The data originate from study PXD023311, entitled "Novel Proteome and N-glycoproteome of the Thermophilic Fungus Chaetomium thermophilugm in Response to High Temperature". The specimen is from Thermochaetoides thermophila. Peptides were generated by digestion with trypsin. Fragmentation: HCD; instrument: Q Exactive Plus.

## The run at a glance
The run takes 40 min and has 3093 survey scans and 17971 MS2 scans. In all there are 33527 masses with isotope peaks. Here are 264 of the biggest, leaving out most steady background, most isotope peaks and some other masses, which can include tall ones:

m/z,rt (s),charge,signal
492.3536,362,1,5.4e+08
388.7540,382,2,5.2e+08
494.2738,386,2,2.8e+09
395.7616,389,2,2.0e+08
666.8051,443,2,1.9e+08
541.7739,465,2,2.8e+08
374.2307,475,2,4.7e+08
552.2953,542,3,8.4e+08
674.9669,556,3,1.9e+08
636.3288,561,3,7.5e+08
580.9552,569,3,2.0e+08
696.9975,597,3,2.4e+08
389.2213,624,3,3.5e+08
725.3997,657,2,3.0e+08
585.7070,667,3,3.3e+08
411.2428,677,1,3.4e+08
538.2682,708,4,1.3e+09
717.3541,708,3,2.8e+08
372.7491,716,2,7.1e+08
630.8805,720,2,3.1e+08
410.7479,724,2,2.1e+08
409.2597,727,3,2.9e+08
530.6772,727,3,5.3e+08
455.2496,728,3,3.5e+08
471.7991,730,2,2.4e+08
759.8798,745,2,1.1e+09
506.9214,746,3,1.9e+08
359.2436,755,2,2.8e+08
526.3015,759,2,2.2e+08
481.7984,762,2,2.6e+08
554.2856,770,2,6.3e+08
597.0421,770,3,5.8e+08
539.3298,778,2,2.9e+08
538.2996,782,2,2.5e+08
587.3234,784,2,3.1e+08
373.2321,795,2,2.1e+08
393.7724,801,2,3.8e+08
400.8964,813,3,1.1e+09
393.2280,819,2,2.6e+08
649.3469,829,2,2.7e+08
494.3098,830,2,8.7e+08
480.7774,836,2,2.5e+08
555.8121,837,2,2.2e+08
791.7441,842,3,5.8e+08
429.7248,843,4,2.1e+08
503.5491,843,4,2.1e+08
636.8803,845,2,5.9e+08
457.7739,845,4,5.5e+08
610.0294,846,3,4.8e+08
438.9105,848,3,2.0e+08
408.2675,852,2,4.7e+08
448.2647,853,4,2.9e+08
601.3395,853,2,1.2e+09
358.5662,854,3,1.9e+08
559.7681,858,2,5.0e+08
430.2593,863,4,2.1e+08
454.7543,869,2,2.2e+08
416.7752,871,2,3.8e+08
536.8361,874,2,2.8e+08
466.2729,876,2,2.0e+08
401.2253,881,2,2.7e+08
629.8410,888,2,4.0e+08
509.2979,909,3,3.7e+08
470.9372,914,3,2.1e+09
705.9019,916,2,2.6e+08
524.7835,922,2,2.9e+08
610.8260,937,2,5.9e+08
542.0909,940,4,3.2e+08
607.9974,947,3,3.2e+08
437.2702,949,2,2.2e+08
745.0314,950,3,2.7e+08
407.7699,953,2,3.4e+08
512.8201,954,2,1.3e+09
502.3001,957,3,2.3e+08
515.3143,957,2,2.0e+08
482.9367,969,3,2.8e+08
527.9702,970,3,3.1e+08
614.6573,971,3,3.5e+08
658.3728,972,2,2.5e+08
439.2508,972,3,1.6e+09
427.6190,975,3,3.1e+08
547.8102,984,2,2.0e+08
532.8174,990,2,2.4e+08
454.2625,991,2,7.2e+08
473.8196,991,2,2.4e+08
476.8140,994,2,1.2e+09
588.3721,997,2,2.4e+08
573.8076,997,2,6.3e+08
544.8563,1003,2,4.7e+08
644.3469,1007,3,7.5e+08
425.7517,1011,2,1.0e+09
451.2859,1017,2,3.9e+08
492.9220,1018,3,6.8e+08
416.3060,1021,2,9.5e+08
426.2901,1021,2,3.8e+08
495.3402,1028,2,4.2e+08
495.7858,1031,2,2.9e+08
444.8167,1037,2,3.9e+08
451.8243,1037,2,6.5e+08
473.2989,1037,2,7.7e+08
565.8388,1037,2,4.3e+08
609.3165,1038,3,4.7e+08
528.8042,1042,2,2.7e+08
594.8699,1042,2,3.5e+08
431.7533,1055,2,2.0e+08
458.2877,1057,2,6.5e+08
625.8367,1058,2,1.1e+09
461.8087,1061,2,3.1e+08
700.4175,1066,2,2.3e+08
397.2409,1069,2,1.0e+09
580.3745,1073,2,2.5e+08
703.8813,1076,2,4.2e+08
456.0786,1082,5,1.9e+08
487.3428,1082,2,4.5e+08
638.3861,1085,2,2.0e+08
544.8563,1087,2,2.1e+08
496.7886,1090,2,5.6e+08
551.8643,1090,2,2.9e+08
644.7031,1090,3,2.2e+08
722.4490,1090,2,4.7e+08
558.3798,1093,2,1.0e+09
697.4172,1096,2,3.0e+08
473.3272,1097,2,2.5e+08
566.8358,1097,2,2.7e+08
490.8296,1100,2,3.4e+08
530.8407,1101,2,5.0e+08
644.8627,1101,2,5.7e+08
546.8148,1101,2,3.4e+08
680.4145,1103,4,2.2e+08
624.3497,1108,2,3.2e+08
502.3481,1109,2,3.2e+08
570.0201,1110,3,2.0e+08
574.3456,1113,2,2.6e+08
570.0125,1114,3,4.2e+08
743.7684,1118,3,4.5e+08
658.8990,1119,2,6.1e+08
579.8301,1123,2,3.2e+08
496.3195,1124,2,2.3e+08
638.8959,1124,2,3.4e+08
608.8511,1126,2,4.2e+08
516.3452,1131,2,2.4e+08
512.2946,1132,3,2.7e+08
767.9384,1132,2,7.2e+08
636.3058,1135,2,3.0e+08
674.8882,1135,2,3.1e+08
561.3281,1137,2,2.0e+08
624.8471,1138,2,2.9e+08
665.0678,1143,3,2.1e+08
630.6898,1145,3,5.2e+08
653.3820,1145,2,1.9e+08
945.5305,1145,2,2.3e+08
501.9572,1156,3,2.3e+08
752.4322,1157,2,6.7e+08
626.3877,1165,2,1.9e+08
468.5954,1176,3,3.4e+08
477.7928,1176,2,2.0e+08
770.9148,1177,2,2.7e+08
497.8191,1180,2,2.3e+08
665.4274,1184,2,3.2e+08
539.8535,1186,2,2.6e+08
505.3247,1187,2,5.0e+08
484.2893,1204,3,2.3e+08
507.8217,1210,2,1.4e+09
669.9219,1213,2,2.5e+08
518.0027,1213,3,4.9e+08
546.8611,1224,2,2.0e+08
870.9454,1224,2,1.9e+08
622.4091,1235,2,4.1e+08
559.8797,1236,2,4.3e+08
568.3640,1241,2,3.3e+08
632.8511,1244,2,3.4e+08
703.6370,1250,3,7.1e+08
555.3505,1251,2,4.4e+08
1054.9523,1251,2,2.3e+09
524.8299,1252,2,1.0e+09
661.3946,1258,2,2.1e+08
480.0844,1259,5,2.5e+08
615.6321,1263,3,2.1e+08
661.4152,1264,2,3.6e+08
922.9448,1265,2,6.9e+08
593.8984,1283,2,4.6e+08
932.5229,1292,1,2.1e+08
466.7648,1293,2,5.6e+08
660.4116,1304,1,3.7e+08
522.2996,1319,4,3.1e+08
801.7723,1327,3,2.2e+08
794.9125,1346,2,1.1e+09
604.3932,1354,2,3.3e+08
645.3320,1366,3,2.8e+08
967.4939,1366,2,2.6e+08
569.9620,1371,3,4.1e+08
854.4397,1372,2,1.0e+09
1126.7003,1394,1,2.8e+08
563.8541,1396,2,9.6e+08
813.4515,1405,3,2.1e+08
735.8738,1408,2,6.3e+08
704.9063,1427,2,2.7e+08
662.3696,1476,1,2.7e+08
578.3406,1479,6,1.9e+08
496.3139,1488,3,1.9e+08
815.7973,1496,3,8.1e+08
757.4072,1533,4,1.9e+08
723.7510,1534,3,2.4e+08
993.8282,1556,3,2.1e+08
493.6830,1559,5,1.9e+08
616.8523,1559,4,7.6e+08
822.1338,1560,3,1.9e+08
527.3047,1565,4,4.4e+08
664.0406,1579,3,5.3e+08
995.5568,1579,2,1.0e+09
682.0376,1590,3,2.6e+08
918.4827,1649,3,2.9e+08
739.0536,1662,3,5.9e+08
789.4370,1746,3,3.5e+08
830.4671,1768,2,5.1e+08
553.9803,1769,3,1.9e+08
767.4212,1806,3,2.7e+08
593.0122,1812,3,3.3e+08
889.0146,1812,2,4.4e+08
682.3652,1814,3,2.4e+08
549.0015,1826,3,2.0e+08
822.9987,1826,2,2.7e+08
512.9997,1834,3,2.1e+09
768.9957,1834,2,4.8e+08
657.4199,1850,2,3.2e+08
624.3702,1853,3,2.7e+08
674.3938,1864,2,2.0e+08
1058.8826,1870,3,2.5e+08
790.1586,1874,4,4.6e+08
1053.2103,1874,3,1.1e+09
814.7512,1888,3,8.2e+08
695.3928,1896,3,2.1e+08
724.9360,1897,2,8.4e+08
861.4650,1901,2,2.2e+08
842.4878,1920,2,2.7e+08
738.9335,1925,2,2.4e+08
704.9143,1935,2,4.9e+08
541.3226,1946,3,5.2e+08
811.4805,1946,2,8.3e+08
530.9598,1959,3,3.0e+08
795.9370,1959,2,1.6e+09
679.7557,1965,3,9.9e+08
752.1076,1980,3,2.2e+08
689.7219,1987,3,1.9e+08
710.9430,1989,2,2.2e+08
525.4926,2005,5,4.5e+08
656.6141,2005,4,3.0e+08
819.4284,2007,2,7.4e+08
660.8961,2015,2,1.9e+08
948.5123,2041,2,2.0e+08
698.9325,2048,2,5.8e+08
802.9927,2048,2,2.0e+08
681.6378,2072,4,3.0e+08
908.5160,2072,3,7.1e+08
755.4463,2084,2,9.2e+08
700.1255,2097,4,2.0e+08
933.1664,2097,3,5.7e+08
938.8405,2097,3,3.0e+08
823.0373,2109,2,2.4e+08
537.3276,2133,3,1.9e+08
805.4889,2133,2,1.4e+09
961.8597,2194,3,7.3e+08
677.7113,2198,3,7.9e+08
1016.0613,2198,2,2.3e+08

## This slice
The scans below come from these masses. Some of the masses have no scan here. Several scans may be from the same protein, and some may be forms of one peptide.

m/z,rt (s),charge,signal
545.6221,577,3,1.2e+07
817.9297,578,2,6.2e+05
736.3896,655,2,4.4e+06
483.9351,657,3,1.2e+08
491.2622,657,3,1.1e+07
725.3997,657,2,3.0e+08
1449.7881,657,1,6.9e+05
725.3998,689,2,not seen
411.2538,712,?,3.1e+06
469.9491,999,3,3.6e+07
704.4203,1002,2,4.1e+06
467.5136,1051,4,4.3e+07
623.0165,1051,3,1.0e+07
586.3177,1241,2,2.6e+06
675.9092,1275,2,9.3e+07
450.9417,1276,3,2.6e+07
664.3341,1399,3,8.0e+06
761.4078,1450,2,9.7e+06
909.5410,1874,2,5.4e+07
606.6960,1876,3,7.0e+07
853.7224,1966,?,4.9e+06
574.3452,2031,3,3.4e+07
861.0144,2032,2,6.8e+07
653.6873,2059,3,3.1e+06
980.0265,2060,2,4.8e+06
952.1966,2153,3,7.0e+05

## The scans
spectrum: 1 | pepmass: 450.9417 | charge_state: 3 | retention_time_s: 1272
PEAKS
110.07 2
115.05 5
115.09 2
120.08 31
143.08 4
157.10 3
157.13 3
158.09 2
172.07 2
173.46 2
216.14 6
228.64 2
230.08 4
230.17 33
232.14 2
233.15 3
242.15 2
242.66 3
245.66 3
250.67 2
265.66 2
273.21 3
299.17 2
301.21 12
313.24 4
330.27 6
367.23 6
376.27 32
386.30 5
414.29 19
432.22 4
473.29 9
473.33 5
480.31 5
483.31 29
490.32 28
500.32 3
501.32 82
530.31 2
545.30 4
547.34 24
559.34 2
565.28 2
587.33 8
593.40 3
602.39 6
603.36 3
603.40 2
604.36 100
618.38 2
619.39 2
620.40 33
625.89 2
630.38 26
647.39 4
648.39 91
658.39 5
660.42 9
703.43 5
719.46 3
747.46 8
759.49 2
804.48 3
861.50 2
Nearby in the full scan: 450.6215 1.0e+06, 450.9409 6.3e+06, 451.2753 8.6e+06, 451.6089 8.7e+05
Best match: (tmt)-AISFVGGNK(tmt)
Est. probability: 99%
Peak identities: 376.27: y1+, 490.32: y2+, 245.66: y2++, 547.34: y3+, 604.36: y4+, 703.43: y5+, 301.21: b1+, 414.29: b2+, 501.32: b3+, 648.39: b4+, 747.46: b5+, 804.48: b6+, 861.50: b7+, 473.29: y2-NH3+, 530.31: y3-NH3+, 265.66: y3-NH3++, 587.33: y4-NH3+, 483.31: b3-H2O+, 630.38: b4-H2O+, 273.21: a1+, 386.30: a2+, 473.33: a3+, 620.40: a4+, 719.46: a5+, 115.05: int(GG), 157.10: int(VG), 172.07: int(GN), 120.08: Imm-F, 230.17: intact tag

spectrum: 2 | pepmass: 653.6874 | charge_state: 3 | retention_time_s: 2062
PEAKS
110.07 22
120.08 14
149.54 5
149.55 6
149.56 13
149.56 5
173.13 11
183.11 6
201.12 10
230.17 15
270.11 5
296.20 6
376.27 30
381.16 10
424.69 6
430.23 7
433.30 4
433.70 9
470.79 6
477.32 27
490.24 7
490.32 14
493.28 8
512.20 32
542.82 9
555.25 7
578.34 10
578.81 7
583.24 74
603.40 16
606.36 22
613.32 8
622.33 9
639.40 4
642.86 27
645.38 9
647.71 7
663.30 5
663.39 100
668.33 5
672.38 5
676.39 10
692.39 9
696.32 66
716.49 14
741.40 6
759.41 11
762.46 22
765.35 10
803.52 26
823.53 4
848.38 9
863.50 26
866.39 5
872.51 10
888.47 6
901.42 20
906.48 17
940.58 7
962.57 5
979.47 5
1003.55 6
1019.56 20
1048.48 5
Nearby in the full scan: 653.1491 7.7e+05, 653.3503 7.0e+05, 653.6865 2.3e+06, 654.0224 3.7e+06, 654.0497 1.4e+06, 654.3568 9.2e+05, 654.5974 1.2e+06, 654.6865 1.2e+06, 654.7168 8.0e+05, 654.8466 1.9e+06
Best match: (tmt)-C(triox)MALSTLVTVGETK(tmt)
Est. probability: 90%
Peak identities: 376.27: y1+, 477.32: y2+, 606.36: y3+, 663.39: y4+, 762.46: y5+, 863.50: y6+, 962.57: y7+, 381.16: b1+, 512.20: b2+, 583.24: b3+, 696.32: b4+, 645.38: y4-H2O+, 765.35: b5-H2O+, 866.39: b6-H2O+, 979.47: b7-H2O+, 555.25: a3+, 668.33: a4+, 173.13: int(LS-CO), 183.11: int(LS-H2O), 201.12: int(LS), 230.17: intact tag

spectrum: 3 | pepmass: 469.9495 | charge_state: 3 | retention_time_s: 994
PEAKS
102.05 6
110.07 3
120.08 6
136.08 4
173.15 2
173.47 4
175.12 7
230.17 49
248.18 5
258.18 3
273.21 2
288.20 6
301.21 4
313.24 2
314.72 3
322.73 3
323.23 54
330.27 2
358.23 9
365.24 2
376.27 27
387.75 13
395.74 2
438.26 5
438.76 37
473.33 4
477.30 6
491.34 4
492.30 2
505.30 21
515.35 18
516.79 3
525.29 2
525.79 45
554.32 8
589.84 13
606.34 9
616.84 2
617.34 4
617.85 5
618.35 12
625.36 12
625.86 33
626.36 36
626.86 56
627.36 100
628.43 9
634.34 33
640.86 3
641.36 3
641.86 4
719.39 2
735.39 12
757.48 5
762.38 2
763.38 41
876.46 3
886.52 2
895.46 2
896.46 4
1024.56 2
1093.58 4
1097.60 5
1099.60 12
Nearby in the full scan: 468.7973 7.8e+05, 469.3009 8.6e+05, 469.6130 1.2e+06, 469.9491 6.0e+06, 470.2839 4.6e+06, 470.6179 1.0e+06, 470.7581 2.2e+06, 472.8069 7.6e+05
Best match: (tmt)-AGFEELRK(tmt)
Est. probability: 99%
Peak identities: 376.27: y1+, 323.23: y3++, 387.75: y4++, 554.32: y7++, 301.21: b1+, 358.23: b2+, 505.30: b3+, 634.34: b4+, 763.38: b5+, 876.46: b6+, 516.79: b7++, 515.35: y2-NH3+, 258.18: y2-NH3++, 628.43: y3-NH3+, 314.72: y3-NH3++, 757.48: y4-NH3+, 886.52: y5-NH3+, 273.21: a1+, 477.30: a3+, 606.34: a4+, 735.39: a5+, 102.05: Imm-E, 120.08: Imm-F, 230.17: intact tag

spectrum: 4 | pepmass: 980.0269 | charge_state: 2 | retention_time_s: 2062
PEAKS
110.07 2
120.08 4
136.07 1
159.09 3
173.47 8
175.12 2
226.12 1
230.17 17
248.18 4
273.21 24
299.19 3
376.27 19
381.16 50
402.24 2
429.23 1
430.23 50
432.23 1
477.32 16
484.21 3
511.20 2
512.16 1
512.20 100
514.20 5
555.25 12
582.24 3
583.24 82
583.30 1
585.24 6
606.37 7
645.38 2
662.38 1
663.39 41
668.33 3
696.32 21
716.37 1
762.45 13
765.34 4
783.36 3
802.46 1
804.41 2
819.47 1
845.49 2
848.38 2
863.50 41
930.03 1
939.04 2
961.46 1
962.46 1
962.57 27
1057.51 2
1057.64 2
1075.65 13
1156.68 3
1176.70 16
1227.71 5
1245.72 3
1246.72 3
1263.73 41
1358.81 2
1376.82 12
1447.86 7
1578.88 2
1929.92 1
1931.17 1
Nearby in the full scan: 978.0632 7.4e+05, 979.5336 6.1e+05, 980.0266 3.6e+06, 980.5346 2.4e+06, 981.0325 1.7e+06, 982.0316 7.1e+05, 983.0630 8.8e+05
The same neutral mass as scan 2, at another charge and at about the same time. Shared peaks include that scan's b4+, y1+, y2+, y3+, y4+, y5+, y6+ and y7+.
Best match: (tmt)-C(triox)MALSTLVTVGETK(tmt)
Est. probability: 90%
Peak identities: 376.27: y1+, 477.32: y2+, 606.37: y3+, 663.39: y4+, 762.45: y5+, 863.50: y6+, 962.57: y7+, 1075.65: y8+, 1176.70: y9+, 1263.73: y10+, 1376.82: y11+, 1447.86: y12+, 1578.88: y13+, 381.16: b1+, 512.20: b2+, 583.24: b3+, 696.32: b4+, 783.36: b5+, 645.38: y4-H2O+, 845.49: y6-H2O+, 1057.64: y8-H2O+, 1245.72: y10-H2O+, 1358.81: y11-H2O+, 765.34: b5-H2O+, 484.21: a2+, 555.25: a3+, 668.33: a4+, 230.17: intact tag, 1246.72: y10-H2O+ 13C

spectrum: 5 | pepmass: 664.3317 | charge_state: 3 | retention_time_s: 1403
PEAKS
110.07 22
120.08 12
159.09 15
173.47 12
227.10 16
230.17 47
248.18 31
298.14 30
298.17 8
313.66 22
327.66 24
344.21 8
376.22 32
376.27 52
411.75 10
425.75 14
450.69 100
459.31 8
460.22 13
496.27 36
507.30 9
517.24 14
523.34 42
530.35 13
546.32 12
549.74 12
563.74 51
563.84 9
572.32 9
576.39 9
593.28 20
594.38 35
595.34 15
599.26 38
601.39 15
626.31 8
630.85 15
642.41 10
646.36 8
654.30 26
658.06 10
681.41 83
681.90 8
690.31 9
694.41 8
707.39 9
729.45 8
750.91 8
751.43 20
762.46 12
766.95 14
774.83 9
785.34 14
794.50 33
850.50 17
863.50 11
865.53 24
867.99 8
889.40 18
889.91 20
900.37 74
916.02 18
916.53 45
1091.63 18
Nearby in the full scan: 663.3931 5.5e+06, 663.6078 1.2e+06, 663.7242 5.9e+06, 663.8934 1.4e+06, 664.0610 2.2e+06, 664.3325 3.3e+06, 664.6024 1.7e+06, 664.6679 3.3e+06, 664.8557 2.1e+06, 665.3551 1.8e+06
Best match: (tmt)-DDGHMDPEALSAFK(tmt)
Est. probability: 99%
Peak identities: 376.27: y1+, 523.34: y2+, 594.38: y3+, 681.41: y4+, 794.50: y5+, 865.53: y6+, 1091.63: y8+, 546.32: y8++, 460.22: b2+, 517.24: b3+, 654.30: b4+, 327.66: b4++, 785.34: b5+, 900.37: b6+, 450.69: b6++, 563.74: b8++, 599.26: b9++, 690.31: b11-H2O++, 626.31: a4+, 227.10: int(PE), 298.14: int(PEA), 110.07: Imm-H, 120.08: Imm-F, 230.17: intact tag

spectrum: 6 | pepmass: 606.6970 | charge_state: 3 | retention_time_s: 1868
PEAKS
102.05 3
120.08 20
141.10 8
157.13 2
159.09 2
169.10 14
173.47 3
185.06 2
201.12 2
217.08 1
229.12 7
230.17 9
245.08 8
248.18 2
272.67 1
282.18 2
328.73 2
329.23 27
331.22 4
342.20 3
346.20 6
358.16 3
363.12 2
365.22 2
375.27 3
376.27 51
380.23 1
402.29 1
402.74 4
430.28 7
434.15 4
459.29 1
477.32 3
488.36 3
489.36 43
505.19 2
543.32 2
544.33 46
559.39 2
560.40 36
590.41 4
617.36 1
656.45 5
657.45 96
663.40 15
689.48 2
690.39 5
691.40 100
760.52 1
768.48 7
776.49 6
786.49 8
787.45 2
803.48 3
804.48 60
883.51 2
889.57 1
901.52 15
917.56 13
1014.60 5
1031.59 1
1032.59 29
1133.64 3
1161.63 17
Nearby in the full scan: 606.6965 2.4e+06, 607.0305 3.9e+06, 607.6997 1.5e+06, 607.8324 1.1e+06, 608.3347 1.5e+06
Best match: (tmt)-TVNFLLDEPAIK(tmt)
Est. probability: 99%
Peak identities: 376.27: y1+, 489.36: y2+, 560.40: y3+, 657.45: y4+, 329.23: y4++, 786.49: y5+, 901.52: y6+, 1014.60: y7+, 331.22: b1+, 430.28: b2+, 544.33: b3+, 691.40: b4+, 804.48: b5+, 917.56: b6+, 1032.59: b7+, 1161.63: b8+, 768.48: y5-H2O+, 883.51: y6-H2O+, 787.45: b5-NH3+, 402.29: a2+, 663.40: a4+, 776.49: a5+, 889.57: a6+, 1133.64: a8+, 141.10: int(PA-CO), 169.10: int(PA), 201.12: int(LD-CO), 217.08: int(DE-CO), 229.12: int(LD), 245.08: int(DE), 282.18: int(PAI), 342.20: int(LLD), 358.16: int(LDE), 102.05: Imm-E, 120.08: Imm-F, 230.17: intact tag

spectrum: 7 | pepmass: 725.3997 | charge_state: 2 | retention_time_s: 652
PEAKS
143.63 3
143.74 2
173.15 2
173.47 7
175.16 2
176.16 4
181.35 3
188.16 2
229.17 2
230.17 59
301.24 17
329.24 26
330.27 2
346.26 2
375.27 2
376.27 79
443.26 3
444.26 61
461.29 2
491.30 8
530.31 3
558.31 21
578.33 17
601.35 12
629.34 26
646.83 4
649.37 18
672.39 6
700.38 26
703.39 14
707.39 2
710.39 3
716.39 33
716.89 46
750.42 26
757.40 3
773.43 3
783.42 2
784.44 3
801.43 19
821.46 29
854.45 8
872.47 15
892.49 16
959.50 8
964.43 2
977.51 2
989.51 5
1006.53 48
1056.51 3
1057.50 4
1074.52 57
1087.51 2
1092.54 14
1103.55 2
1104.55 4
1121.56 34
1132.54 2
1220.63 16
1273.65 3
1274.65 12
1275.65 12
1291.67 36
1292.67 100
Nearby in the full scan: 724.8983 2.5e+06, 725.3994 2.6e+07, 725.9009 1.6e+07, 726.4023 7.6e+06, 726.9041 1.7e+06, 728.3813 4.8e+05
Best match: (tmt)-VDNAATASDK(tmt)
Est. probability: 99%
Peak identities: 376.27: y1+, 491.30: y2+, 578.33: y3+, 649.37: y4+, 750.42: y5+, 821.46: y6+, 892.49: y7+, 1006.53: y8+, 1121.56: y9+, 329.24: b1+, 444.26: b2+, 558.31: b3+, 629.34: b4+, 700.38: b5+, 801.43: b6+, 872.47: b7+, 959.50: b8+, 1074.52: b9+, 989.51: y8-NH3+, 1103.55: y9-H2O+, 783.42: b6-H2O+, 854.45: b7-H2O+, 1056.51: b9-H2O+, 1057.50: b9-NH3+, 301.24: a1+, 530.31: a3+, 601.35: a4+, 672.39: a5+, 773.43: a6+, 716.39: precursor-H2O++, 716.89: precursor-NH3++, 230.17: intact tag

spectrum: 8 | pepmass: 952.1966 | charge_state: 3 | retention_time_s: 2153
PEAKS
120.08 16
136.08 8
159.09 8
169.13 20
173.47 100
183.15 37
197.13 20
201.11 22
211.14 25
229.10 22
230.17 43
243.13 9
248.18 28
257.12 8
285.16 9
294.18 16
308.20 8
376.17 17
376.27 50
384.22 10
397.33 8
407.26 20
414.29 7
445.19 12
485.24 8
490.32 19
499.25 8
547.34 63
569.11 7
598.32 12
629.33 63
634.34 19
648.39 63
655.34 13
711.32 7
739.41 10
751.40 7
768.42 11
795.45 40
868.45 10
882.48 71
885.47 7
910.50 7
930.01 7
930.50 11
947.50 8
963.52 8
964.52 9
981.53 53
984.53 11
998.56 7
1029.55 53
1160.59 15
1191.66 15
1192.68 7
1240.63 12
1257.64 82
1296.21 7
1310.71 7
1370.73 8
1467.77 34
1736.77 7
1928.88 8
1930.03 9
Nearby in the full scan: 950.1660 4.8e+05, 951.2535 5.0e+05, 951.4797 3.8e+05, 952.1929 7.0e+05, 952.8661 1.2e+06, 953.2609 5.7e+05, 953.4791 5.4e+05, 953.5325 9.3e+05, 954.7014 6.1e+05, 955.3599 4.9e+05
Best match: IEAGQVGINVPIPVPLPMFSFTGNK(tmt)
Est. probability: 99%
Peak identities: 376.27: y1+, 490.32: y2+, 547.34: y3+, 648.39: y4+, 795.45: y5+, 1029.55: y7+, 1160.59: y8+, 1257.64: y9+, 629.33: y9++, 1370.73: y10+, 1467.77: y11+, 243.13: b2+, 499.25: b5+, 598.32: b6+, 655.34: b7+, 768.42: b8+, 981.53: b10+, 1240.63: y9-NH3+, 751.40: b8-NH3+, 963.52: b10-H2O+, 964.52: b10-NH3+, 169.13: int(VP-CO), 183.15: int(PI-CO), 197.13: int(VP), 201.11: int(PM-CO), 211.14: int(PI), 229.10: int(PM), 257.12: int(AGQ), 285.16: int(GQV), 294.18: int(PVP), 308.20: int(PIP), 376.17: int(PMF), 384.22: int(VGIN), 407.26: int(VPIP), 711.32: int(PMFSFT), 120.08: Imm-F, 230.17: intact tag

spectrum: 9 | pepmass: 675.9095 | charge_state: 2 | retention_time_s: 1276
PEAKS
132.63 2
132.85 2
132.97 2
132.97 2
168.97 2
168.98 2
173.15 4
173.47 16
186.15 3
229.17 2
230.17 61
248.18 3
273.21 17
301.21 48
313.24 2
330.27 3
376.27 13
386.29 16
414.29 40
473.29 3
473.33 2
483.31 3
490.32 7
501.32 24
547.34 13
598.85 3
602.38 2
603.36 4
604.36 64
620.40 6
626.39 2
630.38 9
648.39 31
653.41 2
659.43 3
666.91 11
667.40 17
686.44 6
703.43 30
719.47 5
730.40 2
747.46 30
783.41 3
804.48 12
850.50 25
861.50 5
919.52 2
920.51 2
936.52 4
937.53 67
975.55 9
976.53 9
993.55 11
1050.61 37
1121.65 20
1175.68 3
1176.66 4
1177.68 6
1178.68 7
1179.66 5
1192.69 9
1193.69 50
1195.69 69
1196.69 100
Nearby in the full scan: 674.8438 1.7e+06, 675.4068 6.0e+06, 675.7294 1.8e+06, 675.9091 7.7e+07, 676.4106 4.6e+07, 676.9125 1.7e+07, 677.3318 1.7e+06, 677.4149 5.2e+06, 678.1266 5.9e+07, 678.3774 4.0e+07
Same neutral mass as scan 1, in a different charge state and at about the same time. Recurring here: that scan's b5+, b6+, b7+, y1+, y2+, y3+, y4+ and y5+.
Best match: (tmt)-AISFVGGNK(tmt)
Est. probability: 99%
Peak identities: 376.27: y1+, 490.32: y2+, 547.34: y3+, 604.36: y4+, 703.43: y5+, 850.50: y6+, 937.53: y7+, 1050.61: y8+, 301.21: b1+, 414.29: b2+, 501.32: b3+, 648.39: b4+, 747.46: b5+, 804.48: b6+, 861.50: b7+, 975.55: b8+, 473.29: y2-NH3+, 919.52: y7-H2O+, 920.51: y7-NH3+, 483.31: b3-H2O+, 630.38: b4-H2O+, 273.21: a1+, 386.29: a2+, 473.33: a3+, 620.40: a4+, 719.47: a5+, 666.91: precursor-H2O++, 667.40: precursor-NH3++, 230.17: intact tag

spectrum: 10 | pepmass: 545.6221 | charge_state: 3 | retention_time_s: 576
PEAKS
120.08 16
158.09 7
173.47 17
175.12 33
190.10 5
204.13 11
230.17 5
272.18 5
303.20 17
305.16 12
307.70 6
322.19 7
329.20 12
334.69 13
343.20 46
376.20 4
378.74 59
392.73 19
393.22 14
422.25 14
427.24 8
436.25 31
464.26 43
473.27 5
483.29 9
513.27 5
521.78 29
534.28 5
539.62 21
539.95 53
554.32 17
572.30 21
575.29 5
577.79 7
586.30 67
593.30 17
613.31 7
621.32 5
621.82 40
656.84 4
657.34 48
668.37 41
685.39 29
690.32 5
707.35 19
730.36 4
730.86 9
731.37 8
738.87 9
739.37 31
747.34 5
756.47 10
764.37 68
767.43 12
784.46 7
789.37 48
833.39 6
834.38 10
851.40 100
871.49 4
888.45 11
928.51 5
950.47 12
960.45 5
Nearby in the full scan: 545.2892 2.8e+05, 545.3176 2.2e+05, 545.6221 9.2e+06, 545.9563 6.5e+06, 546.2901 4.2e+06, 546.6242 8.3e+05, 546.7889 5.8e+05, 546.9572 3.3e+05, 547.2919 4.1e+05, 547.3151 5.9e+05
Best match: (tmt)-RGGANVSGNEAAFR
Est. probability: 99%
Peak identities: 175.12: y1+, 322.19: y2+, 393.22: y3+, 464.26: y4+, 593.30: y5+, 707.35: y6+, 764.37: y7+, 851.40: y8+, 950.47: y9+, 685.39: b5+, 343.20: b5++, 784.46: b6+, 392.73: b6++, 871.49: b7+, 436.25: b7++, 928.51: b8+, 521.78: b9++, 586.30: b10++, 621.82: b11++, 657.34: b12++, 158.09: y1-NH3+, 305.16: y2-NH3+, 376.20: y3-NH3+, 575.29: y5-H2O+, 690.32: y6-NH3+, 747.34: y7-NH3+, 833.39: y8-H2O+, 834.38: y8-NH3+, 483.29: b3-NH3+, 554.32: b4-NH3+, 668.37: b5-NH3+, 334.69: b5-NH3++, 767.43: b6-NH3+, 427.24: b7-H2O++, 513.27: b9-NH3++, 577.79: b10-NH3++, 613.31: b11-NH3++, 756.47: a6+, 539.62: precursor-H2O+++, 539.95: precursor-NH3+++, 120.08: Imm-F, 230.17: intact tag

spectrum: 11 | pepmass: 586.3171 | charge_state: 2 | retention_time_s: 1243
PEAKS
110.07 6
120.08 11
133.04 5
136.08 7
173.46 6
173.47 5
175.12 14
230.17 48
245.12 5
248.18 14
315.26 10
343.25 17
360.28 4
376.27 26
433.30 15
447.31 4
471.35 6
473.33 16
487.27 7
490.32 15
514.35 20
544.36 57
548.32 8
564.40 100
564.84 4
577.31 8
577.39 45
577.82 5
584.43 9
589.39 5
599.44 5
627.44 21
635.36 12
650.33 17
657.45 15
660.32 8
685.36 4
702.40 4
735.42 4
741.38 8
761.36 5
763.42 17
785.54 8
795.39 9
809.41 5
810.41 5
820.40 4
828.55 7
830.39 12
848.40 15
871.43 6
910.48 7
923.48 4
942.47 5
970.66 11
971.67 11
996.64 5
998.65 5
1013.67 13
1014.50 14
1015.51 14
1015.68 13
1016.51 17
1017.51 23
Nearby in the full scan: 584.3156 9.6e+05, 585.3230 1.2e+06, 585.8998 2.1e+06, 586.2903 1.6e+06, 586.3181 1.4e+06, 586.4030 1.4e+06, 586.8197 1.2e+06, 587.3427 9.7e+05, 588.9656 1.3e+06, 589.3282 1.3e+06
Best match: (tmt)-AGEYIFSR
Est. probability: 90%
Peak identities: 175.12: y1+, 685.36: y5+, 871.43: y7+, 487.27: b3+, 650.33: b4+, 763.42: b5+, 910.48: b6+, 245.12: y2-NH3+, 735.42: a5+, 577.31: precursor-H2O++, 120.08: Imm-F, 136.08: Imm-Y, 230.17: intact tag

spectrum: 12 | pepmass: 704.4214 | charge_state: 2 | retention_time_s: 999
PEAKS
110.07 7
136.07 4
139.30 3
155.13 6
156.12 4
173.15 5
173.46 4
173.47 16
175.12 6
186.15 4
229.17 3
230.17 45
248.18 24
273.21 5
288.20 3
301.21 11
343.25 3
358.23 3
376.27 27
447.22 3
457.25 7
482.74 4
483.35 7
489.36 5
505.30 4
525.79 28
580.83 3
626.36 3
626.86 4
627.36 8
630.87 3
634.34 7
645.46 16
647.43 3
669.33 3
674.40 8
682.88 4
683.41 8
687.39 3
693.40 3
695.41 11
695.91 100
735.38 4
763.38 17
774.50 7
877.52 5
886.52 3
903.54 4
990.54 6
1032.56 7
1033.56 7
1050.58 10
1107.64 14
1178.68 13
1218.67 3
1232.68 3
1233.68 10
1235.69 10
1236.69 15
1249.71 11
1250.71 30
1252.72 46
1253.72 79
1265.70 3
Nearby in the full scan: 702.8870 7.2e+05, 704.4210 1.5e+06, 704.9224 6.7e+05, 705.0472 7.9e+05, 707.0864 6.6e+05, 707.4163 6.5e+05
The same neutral mass as scan 3, in a different charge state and at about the same time. The peaks in common include scan 3's b1+, b2+, b3+, b4+, b5+ and y1+.
Best match: (tmt)-AGFEELRK(tmt)
Est. probability: 99%
Peak identities: 376.27: y1+, 645.46: y3+, 774.50: y4+, 903.54: y5+, 1107.64: y7+, 301.21: b1+, 358.23: b2+, 505.30: b3+, 634.34: b4+, 763.38: b5+, 1032.56: b7+, 886.52: y5-NH3+, 273.21: a1+, 735.38: a5+, 695.41: precursor-H2O++, 695.91: precursor-NH3++, 230.17: intact tag, 1033.56: b7+ 13C

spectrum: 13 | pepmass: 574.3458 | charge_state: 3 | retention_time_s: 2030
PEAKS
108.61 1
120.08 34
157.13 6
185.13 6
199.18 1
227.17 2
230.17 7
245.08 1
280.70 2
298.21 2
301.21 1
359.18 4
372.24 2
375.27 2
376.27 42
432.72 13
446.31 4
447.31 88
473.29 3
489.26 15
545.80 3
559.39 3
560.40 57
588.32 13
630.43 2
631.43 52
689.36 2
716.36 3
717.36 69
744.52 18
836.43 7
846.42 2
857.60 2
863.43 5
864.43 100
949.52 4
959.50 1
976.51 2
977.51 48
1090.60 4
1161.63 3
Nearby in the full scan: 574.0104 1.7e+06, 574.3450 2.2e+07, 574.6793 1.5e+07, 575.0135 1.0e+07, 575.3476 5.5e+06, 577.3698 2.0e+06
Best match: (tmt)-AATDEFLLALAK(tmt)
Est. probability: 99%
Peak identities: 376.27: y1+, 447.31: y2+, 560.40: y3+, 280.70: y3++, 631.43: y4+, 744.52: y5+, 857.60: y6+, 301.21: b1+, 372.24: b2+, 473.29: b3+, 588.32: b4+, 717.36: b5+, 864.43: b6+, 977.51: b7+, 1090.60: b8+, 1161.63: b9+, 846.42: b6-H2O+, 959.50: b7-H2O+, 689.36: a5+, 836.43: a6+, 949.52: a7+, 157.13: int(LA-CO), 185.13: int(LA), 199.18: int(LL-CO), 227.17: int(LL), 245.08: int(DE), 298.21: int(LLA), 120.08: Imm-F, 230.17: intact tag

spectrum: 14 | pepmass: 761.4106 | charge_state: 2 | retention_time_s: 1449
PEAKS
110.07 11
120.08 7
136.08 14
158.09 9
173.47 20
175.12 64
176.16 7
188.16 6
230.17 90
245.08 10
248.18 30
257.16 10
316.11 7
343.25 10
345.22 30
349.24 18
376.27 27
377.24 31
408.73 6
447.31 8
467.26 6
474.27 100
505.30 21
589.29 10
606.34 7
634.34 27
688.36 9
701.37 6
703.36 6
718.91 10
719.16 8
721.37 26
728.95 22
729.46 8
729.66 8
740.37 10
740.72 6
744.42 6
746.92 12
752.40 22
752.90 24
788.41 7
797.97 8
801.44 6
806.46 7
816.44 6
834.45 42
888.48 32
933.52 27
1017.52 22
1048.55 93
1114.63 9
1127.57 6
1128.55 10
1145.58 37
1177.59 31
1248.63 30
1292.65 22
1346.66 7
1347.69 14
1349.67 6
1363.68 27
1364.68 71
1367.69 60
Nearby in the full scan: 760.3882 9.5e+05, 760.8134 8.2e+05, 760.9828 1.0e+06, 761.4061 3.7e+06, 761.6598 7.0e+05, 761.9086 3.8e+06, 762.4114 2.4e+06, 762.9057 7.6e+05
Best match: (tmt)-FQESLVDEAVR
Est. probability: 99%
Peak identities: 175.12: y1+, 345.22: y3+, 474.27: y4+, 589.29: y5+, 688.36: y6+, 801.44: y7+, 888.48: y8+, 1017.52: y9+, 1145.58: y10+, 377.24: b1+, 505.30: b2+, 634.34: b3+, 721.37: b4+, 834.45: b5+, 933.52: b6+, 1048.55: b7+, 1177.59: b8+, 1248.63: b9+, 1347.69: b10+, 158.09: y1-NH3+, 257.16: y2-NH3+, 1127.57: y10-H2O+, 1128.55: y10-NH3+, 703.36: b4-H2O+, 816.44: b5-H2O+, 349.24: a1+, 606.34: a3+, 806.46: a5+, 752.40: precursor-H2O++, 752.90: precursor-NH3++, 245.08: int(DE), 316.11: int(DEA), 120.08: Imm-F, 230.17: intact tag

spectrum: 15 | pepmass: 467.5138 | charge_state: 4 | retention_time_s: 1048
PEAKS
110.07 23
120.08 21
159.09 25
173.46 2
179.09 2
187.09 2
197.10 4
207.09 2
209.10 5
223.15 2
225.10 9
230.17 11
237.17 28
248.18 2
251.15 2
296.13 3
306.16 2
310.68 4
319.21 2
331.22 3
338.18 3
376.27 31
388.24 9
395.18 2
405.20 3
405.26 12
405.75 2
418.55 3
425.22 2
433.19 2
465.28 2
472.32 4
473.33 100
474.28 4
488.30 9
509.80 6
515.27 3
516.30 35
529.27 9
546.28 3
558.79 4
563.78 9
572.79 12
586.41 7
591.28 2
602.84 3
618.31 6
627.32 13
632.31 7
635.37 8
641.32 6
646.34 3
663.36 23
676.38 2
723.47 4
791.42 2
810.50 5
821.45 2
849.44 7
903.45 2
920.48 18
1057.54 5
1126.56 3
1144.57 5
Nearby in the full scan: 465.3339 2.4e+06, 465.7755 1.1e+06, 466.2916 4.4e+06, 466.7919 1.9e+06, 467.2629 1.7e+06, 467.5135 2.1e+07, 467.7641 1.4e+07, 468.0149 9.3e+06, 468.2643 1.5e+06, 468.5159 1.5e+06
Best match: (tmt)-TGQFWAHSHLPK(tmt)
Est. probability: 99%
Peak identities: 376.27: y1+, 473.33: y2+, 237.17: y2++, 586.41: y3+, 723.47: y4+, 810.50: y5+, 405.75: y5++, 474.28: y6++, 509.80: y7++, 602.84: y8++, 676.38: y9++, 331.22: b1+, 388.24: b2+, 516.30: b3+, 663.36: b4+, 849.44: b5+, 920.48: b6+, 1057.54: b7+, 529.27: b7++, 1144.57: b8+, 572.79: b8++, 641.32: b9++, 465.28: y6-H2O++, 646.34: b4-NH3+, 903.45: b6-NH3+, 1126.56: b8-H2O+, 563.78: b8-H2O++, 632.31: b9-H2O++, 488.30: a3+, 635.37: a4+, 821.45: a5+, 197.10: int(HS-CO), 207.09: int(HS-H2O), 209.10: int(AH), 223.15: int(HL-CO), 225.10: int(HS), 251.15: int(HL), 296.13: int(AHS), 338.18: int(SHL), 395.18: int(WAH), 433.19: int(AHSH), 110.07: Imm-H, 120.08: Imm-F, 159.09: Imm-W, 230.17: intact tag

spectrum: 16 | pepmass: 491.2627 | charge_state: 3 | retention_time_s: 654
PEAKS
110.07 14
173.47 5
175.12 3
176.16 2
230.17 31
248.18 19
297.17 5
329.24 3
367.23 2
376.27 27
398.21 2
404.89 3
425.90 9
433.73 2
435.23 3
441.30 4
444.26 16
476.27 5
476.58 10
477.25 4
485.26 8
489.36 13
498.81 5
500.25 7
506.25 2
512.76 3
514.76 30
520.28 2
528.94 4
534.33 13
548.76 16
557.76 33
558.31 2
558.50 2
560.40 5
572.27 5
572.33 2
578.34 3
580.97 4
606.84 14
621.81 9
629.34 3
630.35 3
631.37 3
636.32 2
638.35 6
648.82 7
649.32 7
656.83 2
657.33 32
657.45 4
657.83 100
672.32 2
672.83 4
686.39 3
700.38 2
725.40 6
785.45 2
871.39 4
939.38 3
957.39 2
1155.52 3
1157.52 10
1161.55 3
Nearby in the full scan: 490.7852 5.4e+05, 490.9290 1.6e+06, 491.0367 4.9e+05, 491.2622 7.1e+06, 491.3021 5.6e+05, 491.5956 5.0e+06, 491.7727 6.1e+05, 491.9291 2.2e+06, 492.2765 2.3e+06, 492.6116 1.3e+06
Relative to scan 7, the neutral mass is about 21.98 Da heavier. The peaks in common include that scan's b1+, b2+, b3+, b4+, b5+ and y1+.
Best match: (tmt)-VDNAATASDK(tmt) with a sodium ion in place of a proton (+21.982 Da); the site is not settled
Est. probability: 90%
Peak identities: 376.27: y1+, 514.76: y8++, 572.27: y9++, 329.24: b1+, 444.26: b2+, 558.31: b3+, 629.34: b4+, 700.38: b5+, 506.25: y8-NH3++, 485.26: precursor-H2O+++, 230.17: intact tag

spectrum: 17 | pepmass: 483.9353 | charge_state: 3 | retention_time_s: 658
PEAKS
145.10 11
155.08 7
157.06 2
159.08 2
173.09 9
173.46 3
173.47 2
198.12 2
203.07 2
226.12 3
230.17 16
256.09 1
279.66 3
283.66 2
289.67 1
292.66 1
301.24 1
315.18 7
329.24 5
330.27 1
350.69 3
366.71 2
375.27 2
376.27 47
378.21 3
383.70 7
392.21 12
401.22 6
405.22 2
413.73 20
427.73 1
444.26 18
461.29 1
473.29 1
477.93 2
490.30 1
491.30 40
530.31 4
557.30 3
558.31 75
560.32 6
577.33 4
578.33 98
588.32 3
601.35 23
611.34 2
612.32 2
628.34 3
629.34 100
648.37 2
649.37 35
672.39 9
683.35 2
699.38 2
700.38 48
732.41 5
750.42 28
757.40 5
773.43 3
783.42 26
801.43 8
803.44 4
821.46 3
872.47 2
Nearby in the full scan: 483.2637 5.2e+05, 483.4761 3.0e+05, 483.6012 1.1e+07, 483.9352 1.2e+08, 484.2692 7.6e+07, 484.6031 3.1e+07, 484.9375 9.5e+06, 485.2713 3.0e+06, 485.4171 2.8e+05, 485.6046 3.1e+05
The same neutral mass as scan 7, at another charge and at about the same time. Recurring here: that scan's b6+, b7+, y1+, y2+, y3+, y4+, y5+ and y6+.
Best match: (tmt)-VDNAATASDK(tmt)
Est. probability: 99%
Peak identities: 376.27: y1+, 491.30: y2+, 578.33: y3+, 289.67: y3++, 649.37: y4+, 750.42: y5+, 821.46: y6+, 329.24: b1+, 444.26: b2+, 558.31: b3+, 629.34: b4+, 700.38: b5+, 801.43: b6+, 872.47: b7+, 473.29: y2-H2O+, 560.32: y3-H2O+, 732.41: y5-H2O+, 366.71: y5-H2O++, 803.44: y6-H2O+, 611.34: b4-H2O+, 612.32: b4-NH3+, 683.35: b5-NH3+, 783.42: b6-H2O+, 301.24: a1+, 530.31: a3+, 601.35: a4+, 672.39: a5+, 773.43: a6+, 477.93: precursor-H2O+++, 145.10: int(AT-CO), 155.08: int(AT-H2O), 159.08: int(AS), 173.09: int(AT), 203.07: int(SD), 230.17: intact tag

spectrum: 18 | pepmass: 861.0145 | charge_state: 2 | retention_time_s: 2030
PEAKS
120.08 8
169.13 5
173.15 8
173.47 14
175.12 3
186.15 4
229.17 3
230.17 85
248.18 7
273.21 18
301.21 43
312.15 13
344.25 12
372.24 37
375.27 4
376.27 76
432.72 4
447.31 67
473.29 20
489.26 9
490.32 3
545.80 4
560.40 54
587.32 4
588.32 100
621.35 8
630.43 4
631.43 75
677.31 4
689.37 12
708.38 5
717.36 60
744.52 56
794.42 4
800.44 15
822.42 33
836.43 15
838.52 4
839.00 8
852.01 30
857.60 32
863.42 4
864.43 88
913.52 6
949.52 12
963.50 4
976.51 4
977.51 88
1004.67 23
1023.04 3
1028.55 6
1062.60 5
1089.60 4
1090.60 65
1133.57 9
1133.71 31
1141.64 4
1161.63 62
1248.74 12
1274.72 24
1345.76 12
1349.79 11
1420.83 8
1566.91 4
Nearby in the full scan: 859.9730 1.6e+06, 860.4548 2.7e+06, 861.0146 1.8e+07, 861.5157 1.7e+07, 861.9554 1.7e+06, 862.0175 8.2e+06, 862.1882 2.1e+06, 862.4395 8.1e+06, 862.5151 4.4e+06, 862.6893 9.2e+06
Same neutral mass as scan 13, in a different charge state and at about the same time. The peaks in common include that scan's b8+, b9+, y1+, y2+, y3+, y4+, y5+ and y6+.
Best match: (tmt)-AATDEFLLALAK(tmt)
Est. probability: 99%
Peak identities: 376.27: y1+, 447.31: y2+, 560.40: y3+, 631.43: y4+, 744.52: y5+, 857.60: y6+, 1004.67: y7+, 1133.71: y8+, 1248.74: y9+, 1349.79: y10+, 1420.83: y11+, 301.21: b1+, 372.24: b2+, 473.29: b3+, 588.32: b4+, 717.36: b5+, 864.43: b6+, 977.51: b7+, 1090.60: b8+, 1161.63: b9+, 1274.72: b10+, 1345.76: b11+, 273.21: a1+, 344.25: a2+, 689.37: a5+, 836.43: a6+, 949.52: a7+, 1062.60: a8+, 852.01: precursor-H2O++, 120.08: Imm-F, 230.17: intact tag

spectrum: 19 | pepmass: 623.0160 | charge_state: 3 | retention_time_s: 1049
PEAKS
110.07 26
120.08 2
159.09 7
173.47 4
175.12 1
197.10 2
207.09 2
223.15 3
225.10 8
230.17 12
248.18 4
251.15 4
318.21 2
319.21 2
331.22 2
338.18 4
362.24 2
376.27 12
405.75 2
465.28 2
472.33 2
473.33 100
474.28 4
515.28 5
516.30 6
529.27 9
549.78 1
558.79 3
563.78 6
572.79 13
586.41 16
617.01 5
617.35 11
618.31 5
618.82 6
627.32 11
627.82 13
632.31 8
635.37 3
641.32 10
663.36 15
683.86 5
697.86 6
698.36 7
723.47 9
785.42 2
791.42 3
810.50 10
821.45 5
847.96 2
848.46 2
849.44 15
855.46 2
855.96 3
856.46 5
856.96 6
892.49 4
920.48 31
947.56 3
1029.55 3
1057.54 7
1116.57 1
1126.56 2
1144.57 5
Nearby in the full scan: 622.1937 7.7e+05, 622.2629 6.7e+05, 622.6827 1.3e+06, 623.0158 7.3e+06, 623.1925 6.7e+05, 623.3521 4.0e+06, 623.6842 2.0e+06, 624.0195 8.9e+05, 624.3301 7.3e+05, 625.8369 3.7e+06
The same neutral mass as scan 15, in a different charge state and at about the same time. Shared peaks include scan 15's b9++, y1+, y2+, y3+, y4+, y5+, y5++ and y6++.
Best match: (tmt)-TGQFWAHSHLPK(tmt)
Est. probability: 99%
Peak identities: 376.27: y1+, 473.33: y2+, 586.41: y3+, 723.47: y4+, 362.24: y4++, 810.50: y5+, 405.75: y5++, 947.56: y6+, 474.28: y6++, 331.22: b1+, 516.30: b3+, 663.36: b4+, 849.44: b5+, 920.48: b6+, 1057.54: b7+, 529.27: b7++, 1144.57: b8+, 572.79: b8++, 641.32: b9++, 697.86: b10++, 465.28: y6-H2O++, 1126.56: b8-H2O+, 563.78: b8-H2O++, 632.31: b9-H2O++, 635.37: a4+, 821.45: a5+, 892.49: a6+, 1029.55: a7+, 1116.57: a8+, 617.01: precursor-H2O+++, 197.10: int(HS-CO), 207.09: int(HS-H2O), 223.15: int(HL-CO), 225.10: int(HS), 251.15: int(HL), 338.18: int(SHL), 110.07: Imm-H, 120.08: Imm-F, 159.09: Imm-W, 230.17: intact tag, 617.35: precursor-H2O+++ 13C, 698.36: b10++ 13C

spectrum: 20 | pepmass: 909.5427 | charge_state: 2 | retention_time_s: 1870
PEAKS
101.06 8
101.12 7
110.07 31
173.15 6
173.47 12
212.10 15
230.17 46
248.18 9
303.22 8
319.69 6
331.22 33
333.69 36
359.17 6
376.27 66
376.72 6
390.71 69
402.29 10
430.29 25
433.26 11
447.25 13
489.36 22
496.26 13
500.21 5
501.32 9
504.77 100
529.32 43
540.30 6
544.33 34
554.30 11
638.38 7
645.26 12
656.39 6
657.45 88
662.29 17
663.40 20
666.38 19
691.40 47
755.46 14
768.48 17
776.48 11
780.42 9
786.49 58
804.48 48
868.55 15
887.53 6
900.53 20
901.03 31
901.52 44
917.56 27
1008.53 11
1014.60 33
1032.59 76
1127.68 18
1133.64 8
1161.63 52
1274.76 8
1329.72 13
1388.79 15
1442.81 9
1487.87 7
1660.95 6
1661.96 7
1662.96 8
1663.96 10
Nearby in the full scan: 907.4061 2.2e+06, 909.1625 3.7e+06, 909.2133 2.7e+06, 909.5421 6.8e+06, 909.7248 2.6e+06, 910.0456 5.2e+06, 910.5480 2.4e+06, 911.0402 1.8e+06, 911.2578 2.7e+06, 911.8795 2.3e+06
The same neutral mass as scan 6, in a different charge state and at about the same time. The peaks in common include scan 6's b7+, b8+, y1+, y2+, y4+, y5+, y6+ and y7+.
Best match: (tmt)-TVNFLLDEPAIK(tmt)
Est. probability: 99%
Peak identities: 376.27: y1+, 489.36: y2+, 657.45: y4+, 786.49: y5+, 901.52: y6+, 1014.60: y7+, 1127.68: y8+, 1274.76: y9+, 1388.79: y10+, 1487.87: y11+, 331.22: b1+, 430.29: b2+, 544.33: b3+, 691.40: b4+, 804.48: b5+, 917.56: b6+, 1032.59: b7+, 1161.63: b8+, 1329.72: b10+, 1442.81: b11+, 768.48: y5-H2O+, 303.22: a1+, 402.29: a2+, 663.40: a4+, 776.48: a5+, 1133.64: a8+, 900.53: precursor-H2O++, 901.03: precursor-NH3++, 230.17: intact tag

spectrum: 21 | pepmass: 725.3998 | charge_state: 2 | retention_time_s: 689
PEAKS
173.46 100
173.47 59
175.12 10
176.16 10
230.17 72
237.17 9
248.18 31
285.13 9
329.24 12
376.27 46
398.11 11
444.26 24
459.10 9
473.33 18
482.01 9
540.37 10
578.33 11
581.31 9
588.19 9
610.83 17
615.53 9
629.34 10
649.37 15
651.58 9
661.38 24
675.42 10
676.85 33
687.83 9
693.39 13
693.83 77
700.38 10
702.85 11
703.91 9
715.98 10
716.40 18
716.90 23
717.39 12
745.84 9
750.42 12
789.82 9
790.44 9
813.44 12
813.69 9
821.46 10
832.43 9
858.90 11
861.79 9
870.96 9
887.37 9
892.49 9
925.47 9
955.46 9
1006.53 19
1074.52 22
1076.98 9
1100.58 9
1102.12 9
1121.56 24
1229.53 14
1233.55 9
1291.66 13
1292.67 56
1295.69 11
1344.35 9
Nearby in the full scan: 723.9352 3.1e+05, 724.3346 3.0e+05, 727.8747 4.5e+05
Same precursor as scan 7. The peaks in common include scan 7's y1+, y3+, y4+, y5+, y6+, y7+, y8+ and y9+.
Best match: (tmt)-VDNAATASDK(tmt)
Est. probability: 99%
Peak identities: 376.27: y1+, 578.33: y3+, 649.37: y4+, 750.42: y5+, 821.46: y6+, 892.49: y7+, 1006.53: y8+, 1121.56: y9+, 329.24: b1+, 444.26: b2+, 629.34: b4+, 700.38: b5+, 1074.52: b9+, 716.40: precursor-H2O++, 230.17: intact tag, 716.90: precursor-H2O++ 13C

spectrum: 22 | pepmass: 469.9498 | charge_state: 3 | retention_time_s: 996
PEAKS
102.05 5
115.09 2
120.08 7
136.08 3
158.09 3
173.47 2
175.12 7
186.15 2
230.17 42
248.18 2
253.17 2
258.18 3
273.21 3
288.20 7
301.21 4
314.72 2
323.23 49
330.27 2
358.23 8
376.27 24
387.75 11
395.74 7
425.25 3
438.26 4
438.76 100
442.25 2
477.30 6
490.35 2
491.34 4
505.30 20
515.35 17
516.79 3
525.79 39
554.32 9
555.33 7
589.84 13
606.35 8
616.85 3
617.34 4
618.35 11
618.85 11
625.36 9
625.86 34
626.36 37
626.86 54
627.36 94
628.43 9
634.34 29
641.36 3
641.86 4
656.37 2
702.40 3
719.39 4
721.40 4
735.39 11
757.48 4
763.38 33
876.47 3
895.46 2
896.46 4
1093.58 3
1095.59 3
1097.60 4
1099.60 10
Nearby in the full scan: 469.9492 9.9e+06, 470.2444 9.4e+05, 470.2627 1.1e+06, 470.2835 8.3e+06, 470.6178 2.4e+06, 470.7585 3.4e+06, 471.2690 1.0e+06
The same neutral mass as scan 12, in a different charge state and at about the same time. Recurring here: scan 12's b1+, b2+, b3+, b4+, b5+ and y1+.
Best match: (tmt)-AGFEELRK(tmt)
Est. probability: 99%
Peak identities: 376.27: y1+, 323.23: y3++, 387.75: y4++, 554.32: y7++, 301.21: b1+, 358.23: b2+, 505.30: b3+, 634.34: b4+, 763.38: b5+, 876.47: b6+, 516.79: b7++, 515.35: y2-NH3+, 258.18: y2-NH3++, 628.43: y3-NH3+, 314.72: y3-NH3++, 757.48: y4-NH3+, 273.21: a1+, 477.30: a3+, 606.35: a4+, 735.39: a5+, 102.05: Imm-E, 120.08: Imm-F, 230.17: intact tag

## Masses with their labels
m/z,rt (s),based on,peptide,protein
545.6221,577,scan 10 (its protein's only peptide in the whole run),(tmt)-RGGANVSGNEAAFR,Hyaluronan/mRNA-binding protein domain-containing protein (G0S428) (rests on one peptide)
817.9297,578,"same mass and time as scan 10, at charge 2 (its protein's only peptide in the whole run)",(tmt)-RGGANVSGNEAAFR,Hyaluronan/mRNA-binding protein domain-containing protein (G0S428) (rests on one peptide)
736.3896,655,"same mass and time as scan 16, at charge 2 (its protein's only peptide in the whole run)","(tmt)-VDNAATASDK(tmt) and a sodium ion in place of a proton (+21.982 Da), position not fixed by the fragments",lytic cellulose monooxygenase (C4-dehydrogenating) (G0RYX6) (rests on one peptide)
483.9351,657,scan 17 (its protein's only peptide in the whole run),(tmt)-VDNAATASDK(tmt),lytic cellulose monooxygenase (C4-dehydrogenating) (G0RYX6) (rests on one peptide)
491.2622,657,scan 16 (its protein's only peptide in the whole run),"(tmt)-VDNAATASDK(tmt), carrying a sodium ion in place of a proton (+21.982 Da) at an undetermined site",lytic cellulose monooxygenase (C4-dehydrogenating) (G0RYX6) (rests on one peptide)
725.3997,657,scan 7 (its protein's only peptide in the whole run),(tmt)-VDNAATASDK(tmt),lytic cellulose monooxygenase (C4-dehydrogenating) (G0RYX6) (rests on one peptide)
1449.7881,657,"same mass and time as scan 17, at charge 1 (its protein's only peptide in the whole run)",(tmt)-VDNAATASDK(tmt),lytic cellulose monooxygenase (C4-dehydrogenating) (G0RYX6) (rests on one peptide)
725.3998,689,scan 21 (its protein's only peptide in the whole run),(tmt)-VDNAATASDK(tmt),lytic cellulose monooxygenase (C4-dehydrogenating) (G0RYX6) (rests on one peptide)
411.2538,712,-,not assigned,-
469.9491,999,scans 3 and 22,(tmt)-AGFEELRK(tmt),acetylornithine transaminase (G0S227)
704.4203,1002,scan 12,(tmt)-AGFEELRK(tmt),acetylornithine transaminase (G0S227)
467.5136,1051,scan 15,(tmt)-TGQFWAHSHLPK(tmt),acetylornithine transaminase (G0S227)
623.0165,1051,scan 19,(tmt)-TGQFWAHSHLPK(tmt),acetylornithine transaminase (G0S227)
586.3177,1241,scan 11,(tmt)-AGEYIFSR,methylmalonate-semialdehyde dehydrogenase (CoA acylating) (G0SBH5)
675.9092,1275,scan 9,(tmt)-AISFVGGNK(tmt),methylmalonate-semialdehyde dehydrogenase (CoA acylating) (G0SBH5)
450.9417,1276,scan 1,(tmt)-AISFVGGNK(tmt),methylmalonate-semialdehyde dehydrogenase (CoA acylating) (G0SBH5)
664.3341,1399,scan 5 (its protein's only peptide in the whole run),(tmt)-DDGHMDPEALSAFK(tmt),UDP-glucose-glycoprotein glucosyltransferase-like protein (G0SB58) (rests on one peptide)
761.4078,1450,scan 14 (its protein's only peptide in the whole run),(tmt)-FQESLVDEAVR,UDENN domain-containing protein (G0S3W3) (rests on one peptide)
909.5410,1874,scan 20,(tmt)-TVNFLLDEPAIK(tmt),methylmalonate-semialdehyde dehydrogenase (CoA acylating) (G0SBH5)
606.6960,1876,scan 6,(tmt)-TVNFLLDEPAIK(tmt),methylmalonate-semialdehyde dehydrogenase (CoA acylating) (G0SBH5)
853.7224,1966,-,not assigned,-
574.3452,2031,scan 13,(tmt)-AATDEFLLALAK(tmt),acetylornithine transaminase (G0S227)
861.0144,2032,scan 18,(tmt)-AATDEFLLALAK(tmt),acetylornithine transaminase (G0S227)
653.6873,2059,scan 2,(tmt)-C(triox)MALSTLVTVGETK(tmt),methylmalonate-semialdehyde dehydrogenase (CoA acylating) (G0SBH5)
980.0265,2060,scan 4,(tmt)-C(triox)MALSTLVTVGETK(tmt),methylmalonate-semialdehyde dehydrogenase (CoA acylating) (G0SBH5)
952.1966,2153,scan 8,IEAGQVGINVPIPVPLPMFSFTGNK(tmt),methylmalonate-semialdehyde dehydrogenase (CoA acylating) (G0SBH5)

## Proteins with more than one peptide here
- Scans 1, 2, 4, 6, 8, 9, 11 and 20: 5 peptides of methylmalonate-semialdehyde dehydrogenase (CoA acylating) (CTHT_0053600, G0SBH5, Chaetomium thermophilum). These scans cover residues 297-325, 370-383 and 517-541 of its 589 residues.
- Scans 3, 12, 13, 15, 18, 19 and 22: 3 peptides of acetylornithine transaminase (CTHT_0015760, G0S227, Chaetomium thermophilum). These scans cover residues 252-263, 284-295 and 371-378 of its 452 residues.